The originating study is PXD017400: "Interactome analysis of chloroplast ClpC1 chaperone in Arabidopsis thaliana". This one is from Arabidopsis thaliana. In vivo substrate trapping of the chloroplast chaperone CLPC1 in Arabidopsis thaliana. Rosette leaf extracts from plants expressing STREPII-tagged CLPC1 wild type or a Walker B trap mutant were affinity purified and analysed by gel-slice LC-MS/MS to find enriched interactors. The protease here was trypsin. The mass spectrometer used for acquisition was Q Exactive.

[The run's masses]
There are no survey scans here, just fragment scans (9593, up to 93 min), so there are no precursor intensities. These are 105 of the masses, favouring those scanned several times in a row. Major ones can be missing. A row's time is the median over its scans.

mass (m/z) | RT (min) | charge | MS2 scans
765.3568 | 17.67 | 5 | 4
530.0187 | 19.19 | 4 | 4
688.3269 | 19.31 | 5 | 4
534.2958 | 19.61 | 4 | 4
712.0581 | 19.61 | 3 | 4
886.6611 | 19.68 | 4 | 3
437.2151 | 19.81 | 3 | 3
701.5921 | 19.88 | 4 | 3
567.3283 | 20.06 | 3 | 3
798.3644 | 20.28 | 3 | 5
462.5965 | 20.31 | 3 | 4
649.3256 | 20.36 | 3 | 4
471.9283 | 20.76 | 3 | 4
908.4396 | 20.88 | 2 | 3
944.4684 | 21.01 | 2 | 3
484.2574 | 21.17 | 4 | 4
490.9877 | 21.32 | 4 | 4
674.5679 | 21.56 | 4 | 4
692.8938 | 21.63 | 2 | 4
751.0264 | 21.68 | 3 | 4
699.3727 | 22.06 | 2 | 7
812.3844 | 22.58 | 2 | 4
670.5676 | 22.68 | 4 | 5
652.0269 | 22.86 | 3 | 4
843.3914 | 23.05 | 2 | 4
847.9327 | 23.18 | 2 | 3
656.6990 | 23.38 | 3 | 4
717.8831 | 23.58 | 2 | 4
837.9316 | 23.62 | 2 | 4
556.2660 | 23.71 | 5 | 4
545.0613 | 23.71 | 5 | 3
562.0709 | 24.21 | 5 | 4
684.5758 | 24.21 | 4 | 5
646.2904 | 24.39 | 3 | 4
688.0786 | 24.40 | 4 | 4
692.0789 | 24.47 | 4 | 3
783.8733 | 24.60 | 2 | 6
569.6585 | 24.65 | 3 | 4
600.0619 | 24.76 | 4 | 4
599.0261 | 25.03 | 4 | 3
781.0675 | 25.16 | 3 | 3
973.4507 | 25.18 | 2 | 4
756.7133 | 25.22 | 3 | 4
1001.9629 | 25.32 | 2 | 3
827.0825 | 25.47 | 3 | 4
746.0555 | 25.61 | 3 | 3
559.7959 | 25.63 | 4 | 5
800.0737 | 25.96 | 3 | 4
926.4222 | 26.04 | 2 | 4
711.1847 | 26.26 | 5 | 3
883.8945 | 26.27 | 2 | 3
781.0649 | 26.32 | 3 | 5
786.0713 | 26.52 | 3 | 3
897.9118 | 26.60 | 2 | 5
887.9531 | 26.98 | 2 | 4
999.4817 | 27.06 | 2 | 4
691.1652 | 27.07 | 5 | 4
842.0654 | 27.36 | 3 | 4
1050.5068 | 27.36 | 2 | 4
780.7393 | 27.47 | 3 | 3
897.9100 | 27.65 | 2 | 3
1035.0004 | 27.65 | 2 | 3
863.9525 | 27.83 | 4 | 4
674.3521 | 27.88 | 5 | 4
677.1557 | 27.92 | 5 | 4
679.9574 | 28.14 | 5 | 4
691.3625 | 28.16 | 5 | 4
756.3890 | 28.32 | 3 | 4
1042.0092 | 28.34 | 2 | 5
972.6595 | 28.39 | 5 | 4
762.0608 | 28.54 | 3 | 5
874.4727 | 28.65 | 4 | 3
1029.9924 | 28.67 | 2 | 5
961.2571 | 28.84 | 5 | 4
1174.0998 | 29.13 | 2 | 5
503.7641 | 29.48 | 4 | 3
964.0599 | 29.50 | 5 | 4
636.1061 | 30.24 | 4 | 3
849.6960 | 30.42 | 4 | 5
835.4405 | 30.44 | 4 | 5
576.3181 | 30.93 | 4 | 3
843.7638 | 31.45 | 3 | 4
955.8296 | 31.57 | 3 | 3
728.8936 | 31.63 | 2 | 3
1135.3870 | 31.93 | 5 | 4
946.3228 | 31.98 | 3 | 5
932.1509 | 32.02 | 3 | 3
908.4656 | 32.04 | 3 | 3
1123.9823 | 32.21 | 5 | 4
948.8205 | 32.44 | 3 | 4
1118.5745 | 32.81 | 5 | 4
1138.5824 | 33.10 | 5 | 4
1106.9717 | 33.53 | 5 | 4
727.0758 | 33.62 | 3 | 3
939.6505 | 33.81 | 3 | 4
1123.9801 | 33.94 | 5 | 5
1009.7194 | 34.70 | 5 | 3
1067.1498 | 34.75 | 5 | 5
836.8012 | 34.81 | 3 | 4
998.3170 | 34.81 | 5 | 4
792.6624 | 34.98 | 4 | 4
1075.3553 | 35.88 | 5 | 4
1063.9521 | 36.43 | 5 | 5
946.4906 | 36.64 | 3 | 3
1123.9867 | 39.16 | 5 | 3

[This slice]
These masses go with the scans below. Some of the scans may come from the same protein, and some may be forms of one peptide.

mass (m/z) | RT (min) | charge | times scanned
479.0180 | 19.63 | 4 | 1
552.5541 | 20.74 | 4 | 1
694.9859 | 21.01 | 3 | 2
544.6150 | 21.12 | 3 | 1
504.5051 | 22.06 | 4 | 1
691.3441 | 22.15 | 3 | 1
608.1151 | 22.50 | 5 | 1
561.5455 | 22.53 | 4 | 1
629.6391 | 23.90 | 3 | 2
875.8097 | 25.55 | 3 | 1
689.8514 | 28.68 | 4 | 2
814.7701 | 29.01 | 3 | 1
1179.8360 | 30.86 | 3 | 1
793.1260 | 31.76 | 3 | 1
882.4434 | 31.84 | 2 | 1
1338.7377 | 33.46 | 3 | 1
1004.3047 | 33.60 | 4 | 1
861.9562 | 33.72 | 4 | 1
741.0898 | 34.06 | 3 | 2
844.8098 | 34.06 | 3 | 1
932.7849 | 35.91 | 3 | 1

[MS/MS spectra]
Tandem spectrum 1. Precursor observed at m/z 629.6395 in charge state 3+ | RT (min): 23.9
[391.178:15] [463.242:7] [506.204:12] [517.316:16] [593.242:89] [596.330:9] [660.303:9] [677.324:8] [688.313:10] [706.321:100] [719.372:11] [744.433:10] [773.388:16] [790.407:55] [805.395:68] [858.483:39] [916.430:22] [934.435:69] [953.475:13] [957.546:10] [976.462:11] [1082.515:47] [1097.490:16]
Proposed peptide: FKEISNAYEVLSDDEK (99%)
Protein: Chaperone protein dnaJ A6, chloroplastic (DJA6, Q9SJZ7)
Explained peaks:
391.178 y3+
506.204 y4+
593.242 y5+
688.313 y6-H2O+
706.321 y6+
719.372 b6+
773.388 b7-NH3+
790.407 b7+
805.395 y7+
916.430 y8-H2O+
934.435 y8+
953.475 b8+
1082.515 b9+
1097.490 y9+

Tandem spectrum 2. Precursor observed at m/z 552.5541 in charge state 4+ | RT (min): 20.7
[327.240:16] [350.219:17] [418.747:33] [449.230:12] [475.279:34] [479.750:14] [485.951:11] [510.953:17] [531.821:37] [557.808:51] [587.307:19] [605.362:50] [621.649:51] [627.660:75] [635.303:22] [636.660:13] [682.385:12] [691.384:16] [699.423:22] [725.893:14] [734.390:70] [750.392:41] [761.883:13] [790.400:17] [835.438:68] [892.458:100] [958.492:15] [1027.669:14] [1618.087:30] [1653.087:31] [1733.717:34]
Proposed peptide: VKVPNSDEEFLLHPATVRR (90%)
Protein: Fe-S cluster assembly factor HCF101, chloroplastic (HCF101, Q6STH5)
Explained peaks:
327.240 b3+
350.219 y6++
418.747 y7++
475.279 y8++
531.821 y9++
605.362 y10++
627.660 y16+++
699.423 y6+
725.893 y12-NH3++
835.438 y14++
892.458 y15++

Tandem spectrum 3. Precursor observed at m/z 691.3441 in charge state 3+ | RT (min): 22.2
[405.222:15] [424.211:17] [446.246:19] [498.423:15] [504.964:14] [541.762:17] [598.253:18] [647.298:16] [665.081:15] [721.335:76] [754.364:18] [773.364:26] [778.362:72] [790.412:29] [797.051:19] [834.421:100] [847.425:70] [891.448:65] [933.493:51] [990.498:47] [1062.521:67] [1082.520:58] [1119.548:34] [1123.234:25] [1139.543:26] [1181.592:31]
Proposed peptide: FKEISNAYEVLSDDEK[Carbamidomethyl]K (20%) or FKEISNAYEVLSDDE[Carbamidomethyl]KK (5%) or something else (75%)
The peaks do not settle the modification site.
Protein: Chaperone protein dnaJ A6, chloroplastic (DJA6, Q9SJZ7), if the peptide is right
Explained peaks, taking the likeliest candidate:
541.762 b9++
778.362 y6+
790.412 b7+
834.421 y14++
891.448 y7+
990.498 y8+
1082.520 b9+
1119.548 y9+
1181.592 b10+

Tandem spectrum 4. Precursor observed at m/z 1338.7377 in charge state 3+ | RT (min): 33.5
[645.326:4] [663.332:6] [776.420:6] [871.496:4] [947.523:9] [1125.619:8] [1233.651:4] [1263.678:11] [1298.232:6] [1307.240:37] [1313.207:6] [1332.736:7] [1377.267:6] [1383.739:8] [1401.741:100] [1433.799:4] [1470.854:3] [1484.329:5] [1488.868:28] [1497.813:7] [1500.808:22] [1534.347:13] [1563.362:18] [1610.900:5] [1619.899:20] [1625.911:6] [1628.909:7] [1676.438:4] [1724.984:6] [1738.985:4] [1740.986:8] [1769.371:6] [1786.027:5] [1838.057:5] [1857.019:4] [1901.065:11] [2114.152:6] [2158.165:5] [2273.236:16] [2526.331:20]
Proposed peptide: ISYIDAILGTTLKVPTVDGTVDLKVPAGTQPSTTLVMAK (90%)
Protein: Chaperone protein dnaJ A6, chloroplastic (DJA6, Q9SJZ7)
Explained peaks:
645.326 b6-H2O+
663.332 b6+
776.420 b7+
871.496 y17++
947.523 y9+
1233.651 y12+
1263.678 y25++
1298.232 b25-H2O++
1307.240 b25++
1313.207 y26++
1332.736 p-H2O+++
1377.267 y27++
1383.739 y14-H2O+
1401.741 y14+
1433.799 y28++
1470.854 b14-H2O+
1484.329 y29++
1488.868 b14+
1500.808 y15+
1534.347 b30++
1563.362 y31++
1610.900 y16-H2O+
1619.899 y32++
1628.909 y16+
1676.438 y33++
1786.027 b17+
1857.019 y18+
1901.065 b18+
2114.152 y21+
2273.236 b22+
2526.331 y25+

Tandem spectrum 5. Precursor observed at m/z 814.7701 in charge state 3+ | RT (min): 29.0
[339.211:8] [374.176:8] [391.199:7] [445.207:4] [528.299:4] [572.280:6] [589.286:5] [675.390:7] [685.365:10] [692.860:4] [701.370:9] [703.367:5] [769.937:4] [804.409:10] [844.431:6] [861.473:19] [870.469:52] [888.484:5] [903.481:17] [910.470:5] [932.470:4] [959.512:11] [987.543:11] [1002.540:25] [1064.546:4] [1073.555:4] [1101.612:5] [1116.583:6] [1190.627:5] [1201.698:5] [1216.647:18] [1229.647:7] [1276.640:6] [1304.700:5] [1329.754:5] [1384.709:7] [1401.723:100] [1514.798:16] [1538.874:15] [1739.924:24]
Proposed peptide: QYVAQIPQLPNTEVWFQRPK (90%)
Protein: ATP phosphoribosyltransferase 1, chloroplastic (HISN1A, Q9S762) (or a close relative)
Explained peaks:
374.176 b3-NH3+
391.199 b3+
445.207 b4-NH3+
572.280 b5-H2O+
675.390 y5+
685.365 b6-H2O+
692.860 y11-NH3++
701.370 y11++
703.367 b6+
844.431 y6-NH3+
861.473 y6+
870.469 y14++
910.470 b8-H2O+
1190.627 y9+
1304.700 y10+
1384.709 y11-NH3+
1401.723 y11+
1514.798 y12+
1739.924 y14+

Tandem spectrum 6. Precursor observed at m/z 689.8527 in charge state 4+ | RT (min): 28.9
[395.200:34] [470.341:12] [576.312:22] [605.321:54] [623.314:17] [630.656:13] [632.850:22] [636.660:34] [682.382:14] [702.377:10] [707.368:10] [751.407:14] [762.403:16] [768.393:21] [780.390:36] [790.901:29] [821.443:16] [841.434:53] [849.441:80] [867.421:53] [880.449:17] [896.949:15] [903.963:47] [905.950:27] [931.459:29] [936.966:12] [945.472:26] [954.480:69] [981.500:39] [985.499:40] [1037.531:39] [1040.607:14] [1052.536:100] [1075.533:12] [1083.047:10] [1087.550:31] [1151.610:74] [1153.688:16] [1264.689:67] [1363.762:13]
Proposed peptide: WAHPIPFPETGC[Carbamidomethyl]VLVATEKLDGYR (99%)
Protein: F14M2.10 protein (F14M2.10, Q9LQ30)
Explained peaks:
395.200 y3+
576.312 y10++
605.321 b5+
623.314 y5+
632.850 y11++
636.660 y17+++
682.382 y12++
702.377 b6+
751.407 y6+
762.403 y13++
790.901 y14++
821.443 a7+
841.434 y15++
849.441 b7+
880.449 y7+
896.949 y16-H2O++
905.950 y16++
945.472 y17-H2O++
954.480 y17++
981.500 y8+
1052.536 y9+
1075.533 b9+
1151.610 y10+
1264.689 y11+
1363.762 y12+

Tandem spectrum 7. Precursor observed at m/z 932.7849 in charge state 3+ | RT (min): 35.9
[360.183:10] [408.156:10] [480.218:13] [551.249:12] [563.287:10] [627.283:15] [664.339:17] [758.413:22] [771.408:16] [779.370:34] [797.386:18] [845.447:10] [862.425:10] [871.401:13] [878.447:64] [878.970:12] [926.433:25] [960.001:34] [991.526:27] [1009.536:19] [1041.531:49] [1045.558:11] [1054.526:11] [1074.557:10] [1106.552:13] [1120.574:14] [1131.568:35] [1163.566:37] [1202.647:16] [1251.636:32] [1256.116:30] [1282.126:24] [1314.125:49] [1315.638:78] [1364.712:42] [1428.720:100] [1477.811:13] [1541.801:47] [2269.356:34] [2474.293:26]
Proposed peptide: AVDGQDEYYTLILNFKEAVFGM[Oxidation]EK (99%)
Protein: Chaperone protein dnaJ A6, chloroplastic (DJA6, Q9SJZ7)
Explained peaks:
480.218 y4+
563.287 y5-CH4SO+
627.283 y5+
771.408 y13++
779.370 y7-H2O+
797.386 y7+
926.433 y8+
960.001 y16++
1009.536 y17-CH4SO++
1041.531 y17++
1054.526 y9+
1131.568 y19-CH4SO++
1163.566 y19++
1251.636 y11-CH4SO+
1256.116 y21++
1315.638 y11+
1428.720 y12+
1477.811 y13-CH4SO+
1541.801 y13+

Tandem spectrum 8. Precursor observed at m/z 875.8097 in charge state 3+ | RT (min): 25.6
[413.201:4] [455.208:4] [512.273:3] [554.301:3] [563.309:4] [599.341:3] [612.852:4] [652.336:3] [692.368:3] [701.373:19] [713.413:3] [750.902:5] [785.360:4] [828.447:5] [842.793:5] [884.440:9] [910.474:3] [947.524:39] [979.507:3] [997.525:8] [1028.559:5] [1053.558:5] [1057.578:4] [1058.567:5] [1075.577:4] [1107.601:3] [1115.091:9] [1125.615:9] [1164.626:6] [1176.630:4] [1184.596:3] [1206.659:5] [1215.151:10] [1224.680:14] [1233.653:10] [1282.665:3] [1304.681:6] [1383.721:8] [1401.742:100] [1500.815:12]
Against scan 4, the neutral mass is about 1388.78 Da lighter. Shared peaks include that scan's y9+, y12+, y14+ and y15+. Shifted by that mass, divided by the ion's charge: scan 4's b18+ to 512.273 (b5+ here), b22+ to 884.440 (b9+ here), b25++ to 612.852 (b12++ here).
Proposed peptide: VPTVDGTVDLKVPAGTQPSTTLVMAK (98%)
Protein: Chaperone protein dnaJ A6, chloroplastic (DJA6, Q9SJZ7)
Explained peaks:
413.201 PTVD internal
512.273 b5+
554.301 b11-H2O++
563.309 b11++
599.341 PSTTLV internal
612.852 b12++
652.336 b7-H2O+
692.368 y14-H2O++
701.373 y14++
750.902 y15++
842.793 y25+++
884.440 b9+
947.524 y9+
979.507 b10-H2O+
997.525 b10+
1057.578 y21++
1058.567 y10-NH3+
1075.577 y10+
1107.601 b11-H2O+
1115.091 y22++
1125.615 b11+
1164.626 y23++
1176.630 y11+
1206.659 b12-H2O+
1215.151 y24++
1224.680 b12+
1233.653 y12+
1304.681 y13+
1383.721 y14-H2O+
1401.742 y14+
1500.815 y15+

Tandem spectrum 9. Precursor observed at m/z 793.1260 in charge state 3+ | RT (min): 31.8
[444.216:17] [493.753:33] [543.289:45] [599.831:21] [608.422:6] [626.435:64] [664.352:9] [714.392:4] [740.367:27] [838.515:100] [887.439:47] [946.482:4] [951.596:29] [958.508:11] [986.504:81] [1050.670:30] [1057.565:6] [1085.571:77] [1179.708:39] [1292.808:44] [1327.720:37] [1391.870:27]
Proposed peptide: RGGSPGDLFVVIEVIPDPILKR (90%)
Protein: Chaperone protein dnaJ A6, chloroplastic (DJA6, Q9SJZ7)
Explained peaks:
444.216 b9++
493.753 b10++
543.289 b11++
599.831 b12++
626.435 y5+
664.352 b13++
740.367 b8+
838.515 y7+
887.439 b9+
951.596 y8+
958.508 a10+
986.504 b10+
1050.670 y9+
1085.571 b11+
1179.708 y10+
1292.808 y11+
1391.870 y12+

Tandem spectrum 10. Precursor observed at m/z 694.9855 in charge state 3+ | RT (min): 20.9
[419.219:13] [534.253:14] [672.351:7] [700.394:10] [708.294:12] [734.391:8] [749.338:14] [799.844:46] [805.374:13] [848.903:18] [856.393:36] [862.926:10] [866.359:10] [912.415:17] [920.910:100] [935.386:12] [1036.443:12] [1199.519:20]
Proposed peptide: EIEISRLESC[Carbamidomethyl]GTC[Carbamidomethyl]EGSGAK (90%)
Protein: Chaperone protein dnaJ A6, chloroplastic (DJA6, Q9SJZ7)
Explained peaks:
419.219 y5+
708.294 y7+
799.844 y15++
856.393 y16++
866.359 y9+
912.415 y17-NH3++
920.910 y17++

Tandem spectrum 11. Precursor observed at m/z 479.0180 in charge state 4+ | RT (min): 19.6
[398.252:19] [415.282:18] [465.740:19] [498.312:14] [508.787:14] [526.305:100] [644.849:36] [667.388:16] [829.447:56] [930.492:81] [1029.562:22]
Proposed peptide: IRQQVSTAVTYDKYLK (90%)
Protein: Fe-S cluster assembly factor HCF101, chloroplastic (HCF101, Q6STH5)
Explained peaks:
398.252 b3+
498.312 a4+
526.305 b4+
644.849 y11++
829.447 y6+
930.492 y7+
1029.562 y8+

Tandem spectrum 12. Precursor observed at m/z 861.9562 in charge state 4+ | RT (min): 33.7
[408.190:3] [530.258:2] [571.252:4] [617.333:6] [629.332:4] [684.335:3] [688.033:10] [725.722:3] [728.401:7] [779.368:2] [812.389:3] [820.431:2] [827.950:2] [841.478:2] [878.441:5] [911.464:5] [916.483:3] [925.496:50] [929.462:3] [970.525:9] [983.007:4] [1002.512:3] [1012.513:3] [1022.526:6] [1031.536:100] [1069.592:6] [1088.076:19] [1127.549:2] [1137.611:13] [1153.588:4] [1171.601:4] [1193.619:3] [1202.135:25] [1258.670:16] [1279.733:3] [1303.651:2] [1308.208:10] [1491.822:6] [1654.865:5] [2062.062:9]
Proposed peptide: GGSPGDLFVVIEVIPDPILKRDDTNILYTC[Carbamidomethyl]K (99%)
Protein: Chaperone protein dnaJ A6, chloroplastic (DJA6, Q9SJZ7)
Explained peaks:
408.190 y3+
530.258 PGDLF internal
571.252 y4+
617.333 y15+++
629.332 PGDLFV internal
684.335 y5+
688.033 y17+++
725.722 y18+++
812.389 b9-H2O+
820.431 y13++
911.464 y7+
916.483 y15-H2O++
925.496 y15++
929.462 b10+
983.007 y16++
1012.513 y8+
1022.526 y17-H2O++
1031.536 y17++
1088.076 y18++
1127.549 y9+
1137.611 y19++
1153.588 b12-H2O+
1171.601 b12+
1193.619 y20-NH3++
1202.135 y20++
1258.670 y21++
1308.208 y22++
2062.062 y17+

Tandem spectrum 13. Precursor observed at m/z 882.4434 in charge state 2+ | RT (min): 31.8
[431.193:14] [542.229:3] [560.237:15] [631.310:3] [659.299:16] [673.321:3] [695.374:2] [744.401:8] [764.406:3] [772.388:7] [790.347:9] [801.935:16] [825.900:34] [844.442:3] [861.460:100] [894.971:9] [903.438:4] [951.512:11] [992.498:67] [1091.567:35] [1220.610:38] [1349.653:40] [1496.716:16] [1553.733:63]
Proposed peptide: IPGFEEVMPGLNFGTR (99%)
Protein: F14M2.10 protein (F14M2.10, Q9LQ30)
Explained peaks:
431.193 PGFE internal
560.237 PGFEE internal
673.321 b6+
764.406 y7+
772.388 b7+
825.900 y15++
861.460 y8+
992.498 y9+
1091.567 y10+
1220.610 y11+
1349.653 y12+
1496.716 y13+
1553.733 y14+

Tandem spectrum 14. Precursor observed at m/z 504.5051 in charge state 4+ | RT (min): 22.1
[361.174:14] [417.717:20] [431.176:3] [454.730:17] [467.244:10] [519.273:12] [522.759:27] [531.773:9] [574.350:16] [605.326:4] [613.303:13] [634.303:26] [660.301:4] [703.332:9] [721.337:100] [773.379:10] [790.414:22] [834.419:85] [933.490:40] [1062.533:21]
Against scan 1, this peptide measures about 128.09 Da heavier. The peaks in common include scan 1's b7+. Shifted by that mass: scan 1's y3+ to 519.273 (y4+ here), y4+ to 634.303 (y5+ here), y5+ to 721.337 (y6+ here), y6+ to 834.419 (y7+ here), y7+ to 933.490 (y8+ here).
Proposed peptide: FKEISNAYEVLSDDEKK (99%)
Protein: Chaperone protein dnaJ A6, chloroplastic (DJA6, Q9SJZ7)
Explained peaks:
361.174 y6++
417.717 y7++
431.176 LSDD internal
467.244 y8++
519.273 y4+
522.759 y9-H2O++
531.773 y9++
605.326 b5+
613.303 y10++
634.303 y5+
703.332 y6-H2O+
721.337 y6+
773.379 b7-NH3+
790.414 b7+
834.419 y7+
933.490 y8+
1062.533 y9+

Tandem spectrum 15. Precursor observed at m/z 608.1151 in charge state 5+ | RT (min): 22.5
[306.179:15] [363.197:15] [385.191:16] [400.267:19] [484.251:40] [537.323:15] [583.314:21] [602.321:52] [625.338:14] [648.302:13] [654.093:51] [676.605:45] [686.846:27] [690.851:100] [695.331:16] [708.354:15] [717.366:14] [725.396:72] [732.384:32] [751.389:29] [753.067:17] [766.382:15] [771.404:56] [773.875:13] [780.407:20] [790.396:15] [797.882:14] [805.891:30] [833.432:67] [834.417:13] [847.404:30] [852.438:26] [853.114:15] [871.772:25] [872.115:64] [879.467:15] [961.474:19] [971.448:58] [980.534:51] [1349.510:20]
Proposed peptide: unassigned

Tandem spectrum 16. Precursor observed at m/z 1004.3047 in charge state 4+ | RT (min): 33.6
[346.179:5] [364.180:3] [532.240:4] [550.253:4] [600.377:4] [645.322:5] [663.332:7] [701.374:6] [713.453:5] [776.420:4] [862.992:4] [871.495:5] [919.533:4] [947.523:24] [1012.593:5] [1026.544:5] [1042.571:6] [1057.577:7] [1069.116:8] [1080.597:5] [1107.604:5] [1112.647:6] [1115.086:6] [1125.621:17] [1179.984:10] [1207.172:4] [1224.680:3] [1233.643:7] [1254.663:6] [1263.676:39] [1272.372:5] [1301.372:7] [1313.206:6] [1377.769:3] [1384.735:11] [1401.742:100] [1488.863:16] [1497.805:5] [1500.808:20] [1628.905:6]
The same neutral mass as scan 4, in a different charge state and at about the same time. Shared peaks include that scan's y9+, y12+, y14+, y15+, y16+, y17++, y25++ and y26++.
Proposed peptide: ISYIDAILGTTLKVPTVDGTVDLKVPAGTQPSTTLVMAK (90%)
Protein: Chaperone protein dnaJ A6, chloroplastic (DJA6, Q9SJZ7)
Explained peaks:
346.179 b3-H2O+
364.180 b3+
645.322 b6-H2O+
663.332 b6+
701.374 y14++
776.420 b7+
862.992 y17-NH3++
871.495 y17++
947.523 y9+
1042.571 y31+++
1057.577 y21++
1115.086 y22++
1179.984 y35+++
1233.643 y12+
1254.663 y25-H2O++
1263.676 y25++
1313.206 y26++
1401.742 y14+
1488.863 b14+
1500.808 y15+
1628.905 y16+

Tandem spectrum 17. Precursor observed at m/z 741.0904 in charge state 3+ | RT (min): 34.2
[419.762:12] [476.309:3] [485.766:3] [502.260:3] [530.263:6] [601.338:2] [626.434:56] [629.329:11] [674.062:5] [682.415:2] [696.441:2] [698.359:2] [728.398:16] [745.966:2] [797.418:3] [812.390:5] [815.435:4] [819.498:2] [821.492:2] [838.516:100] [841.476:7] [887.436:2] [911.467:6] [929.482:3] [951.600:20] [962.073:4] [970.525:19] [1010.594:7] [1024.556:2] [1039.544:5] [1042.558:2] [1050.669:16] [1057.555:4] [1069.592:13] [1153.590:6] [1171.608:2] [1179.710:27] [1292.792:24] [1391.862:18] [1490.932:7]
Compared with scan 9, this peptide measures about 156.11 Da lighter. The peaks in common include scan 9's y5+, y7+, y8+, y9+, y10+, y11+ and y12+. Moved by the same mass: scan 9's b11+ to 929.482 (b10+ here).
Proposed peptide: GGSPGDLFVVIEVIPDPILKR (99%)
Protein: Chaperone protein dnaJ A6, chloroplastic (DJA6, Q9SJZ7)
Explained peaks:
419.762 y7++
476.309 y8++
530.263 PGDLF internal
626.434 y5+
629.329 PGDLFV internal
696.441 y12++
745.966 y13++
812.390 b9-H2O+
819.498 y14++
821.492 y7-NH3+
838.516 y7+
911.467 b10-H2O+
929.482 b10+
951.600 y8+
962.073 y17++
1010.594 y18++
1024.556 b11-H2O+
1042.558 b11+
1050.669 y9+
1153.590 b12-H2O+
1171.608 b12+
1179.710 y10+
1292.792 y11+
1391.862 y12+
1490.932 y13+

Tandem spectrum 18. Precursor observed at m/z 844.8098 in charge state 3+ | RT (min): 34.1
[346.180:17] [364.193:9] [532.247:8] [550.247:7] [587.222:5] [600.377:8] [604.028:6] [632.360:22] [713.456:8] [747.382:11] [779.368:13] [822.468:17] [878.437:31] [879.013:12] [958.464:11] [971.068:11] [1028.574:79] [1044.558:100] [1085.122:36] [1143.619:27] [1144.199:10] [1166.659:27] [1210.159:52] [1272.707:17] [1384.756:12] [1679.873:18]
Relative to scan 4, this peptide measures about 1481.78 Da lighter. Shifted by that mass, divided by the ion's charge: scan 4's y21+ to 632.360 (y6+ here), y25+ to 1044.558 (y10+ here), y31++ to 822.468 (y16++ here), y32++ to 879.013 (y17++ here).
Proposed peptide: ISYIDAILGTTLKVPTVDGTVDLK (90%)
Protein: Chaperone protein dnaJ A6, chloroplastic (DJA6, Q9SJZ7)
Explained peaks:
346.180 b3-H2O+
364.193 b3+
632.360 y6+
747.382 y7+
822.468 y16++
879.013 y17++
971.068 y19++
1028.574 y20++
1044.558 y10+
1085.122 y21++
1143.619 y11+
1166.659 y22++
1210.159 y23++

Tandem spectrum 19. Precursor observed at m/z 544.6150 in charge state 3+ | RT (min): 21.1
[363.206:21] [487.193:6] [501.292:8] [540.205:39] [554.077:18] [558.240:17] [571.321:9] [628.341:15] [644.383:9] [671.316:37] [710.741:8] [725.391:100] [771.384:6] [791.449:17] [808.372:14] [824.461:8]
Proposed peptide: [Formyl]-YHASAIHVPGPEVAR (90%)
Protein: Nitrilase 1 (NIT1, P32961)
Explained peaks:
363.206 y7++
487.193 b4+
571.321 y5+
628.341 y6+
671.316 b6+
725.391 y7+
808.372 b7+
824.461 y8+

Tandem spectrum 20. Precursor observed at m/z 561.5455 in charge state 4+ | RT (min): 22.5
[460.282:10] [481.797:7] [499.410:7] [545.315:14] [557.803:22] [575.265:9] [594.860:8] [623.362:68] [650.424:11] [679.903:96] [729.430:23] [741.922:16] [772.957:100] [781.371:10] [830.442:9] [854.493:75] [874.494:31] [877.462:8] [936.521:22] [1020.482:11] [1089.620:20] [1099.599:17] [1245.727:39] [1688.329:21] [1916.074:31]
Proposed peptide: ADADYYSVLGVSKNATKAEIK (90%)
Protein: Chaperone protein dnaJ A6, chloroplastic (DJA6, Q9SJZ7)
Explained peaks:
460.282 y4+
545.315 y10++
594.860 y11++
623.362 y12++
679.903 y13++
729.430 y14++
772.957 y15++
854.493 y16++
874.494 y8+
1089.620 y10+
1245.727 y12+

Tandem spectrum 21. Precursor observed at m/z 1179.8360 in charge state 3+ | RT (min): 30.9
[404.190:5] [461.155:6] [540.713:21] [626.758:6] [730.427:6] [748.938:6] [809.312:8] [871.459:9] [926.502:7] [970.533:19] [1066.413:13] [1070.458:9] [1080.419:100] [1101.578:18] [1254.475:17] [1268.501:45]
Proposed peptide: TPLGVFQQVM[Oxidation]TC[Carbamidomethyl]SSC[Carbamidomethyl]NGTGEISTPC[Carbamidomethyl]GTC[Carbamidomethyl]SGDGR (60%) or something else (40%)
Protein: Chaperone protein dnaJ A6, chloroplastic (DJA6, Q9SJZ7), if the peptide is right
Explained peaks:
404.190 y4+
809.312 y8+
871.459 b8+
970.533 b9+
1066.413 y10+
1080.419 y21++
1254.475 y12+

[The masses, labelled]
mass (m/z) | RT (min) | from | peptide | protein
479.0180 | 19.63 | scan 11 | IRQQVSTAVTYDKYLK | HCF101
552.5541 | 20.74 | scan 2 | VKVPNSDEEFLLHPATVRR | HCF101
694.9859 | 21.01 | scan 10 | EIEISRLESC[Carbamidomethyl]GTC[Carbamidomethyl]EGSGAK | DJA6
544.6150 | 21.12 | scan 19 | [Formyl]-YHASAIHVPGPEVAR | NIT1
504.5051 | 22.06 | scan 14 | FKEISNAYEVLSDDEKK | DJA6
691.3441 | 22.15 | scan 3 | FKEISNAYEVLSDDEK[Carbamidomethyl]K (only a guess) | DJA6, if the peptide is right
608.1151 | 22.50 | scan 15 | unknown | -
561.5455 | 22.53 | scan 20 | ADADYYSVLGVSKNATKAEIK | DJA6
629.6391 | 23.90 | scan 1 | FKEISNAYEVLSDDEK | DJA6
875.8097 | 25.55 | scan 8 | VPTVDGTVDLKVPAGTQPSTTLVMAK | DJA6
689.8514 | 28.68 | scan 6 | WAHPIPFPETGC[Carbamidomethyl]VLVATEKLDGYR | F14M2.10
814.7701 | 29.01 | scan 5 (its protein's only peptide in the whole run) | QYVAQIPQLPNTEVWFQRPK | HISN1A (or a close relative) (rests on one peptide)
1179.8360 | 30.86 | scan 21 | TPLGVFQQVM[Oxidation]TC[Carbamidomethyl]SSC[Carbamidomethyl]NGTGEISTPC[Carbamidomethyl]GTC[Carbamidomethyl]SGDGR (uncertain) | DJA6, if the peptide is right
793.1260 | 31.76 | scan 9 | RGGSPGDLFVVIEVIPDPILKR | DJA6
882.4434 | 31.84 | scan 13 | IPGFEEVMPGLNFGTR | F14M2.10
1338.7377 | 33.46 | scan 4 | ISYIDAILGTTLKVPTVDGTVDLKVPAGTQPSTTLVMAK | DJA6
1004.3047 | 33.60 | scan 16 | ISYIDAILGTTLKVPTVDGTVDLKVPAGTQPSTTLVMAK | DJA6
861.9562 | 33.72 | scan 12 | GGSPGDLFVVIEVIPDPILKRDDTNILYTC[Carbamidomethyl]K | DJA6
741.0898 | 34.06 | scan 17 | GGSPGDLFVVIEVIPDPILKR | DJA6
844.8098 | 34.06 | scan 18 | ISYIDAILGTTLKVPTVDGTVDLK | DJA6
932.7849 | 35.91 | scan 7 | AVDGQDEYYTLILNFKEAVFGM[Oxidation]EK | DJA6

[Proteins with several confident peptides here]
- Scans 1, 4, 7, 8, 9, 10, 12, 14, 16, 17, 18 and 20: 11 peptides of Chaperone protein dnaJ A6, chloroplastic (DJA6, Q9SJZ7). These scans cover residues 83-103, 127-143, 191-233 and 320-390 of its 442 residues. Scans 3 and 21 may belong here too.
- Scans 2 and 11: 2 peptides of Fe-S cluster assembly factor HCF101, chloroplastic (HCF101, Q6STH5). These scans cover residues 422-437 and 441-459 of its 532 residues.
- Scans 6 and 13: 2 peptides of F14M2.10 protein (F14M2.10, Q9LQ30). These scans cover residues 145-168 and 242-257 of its 341 residues.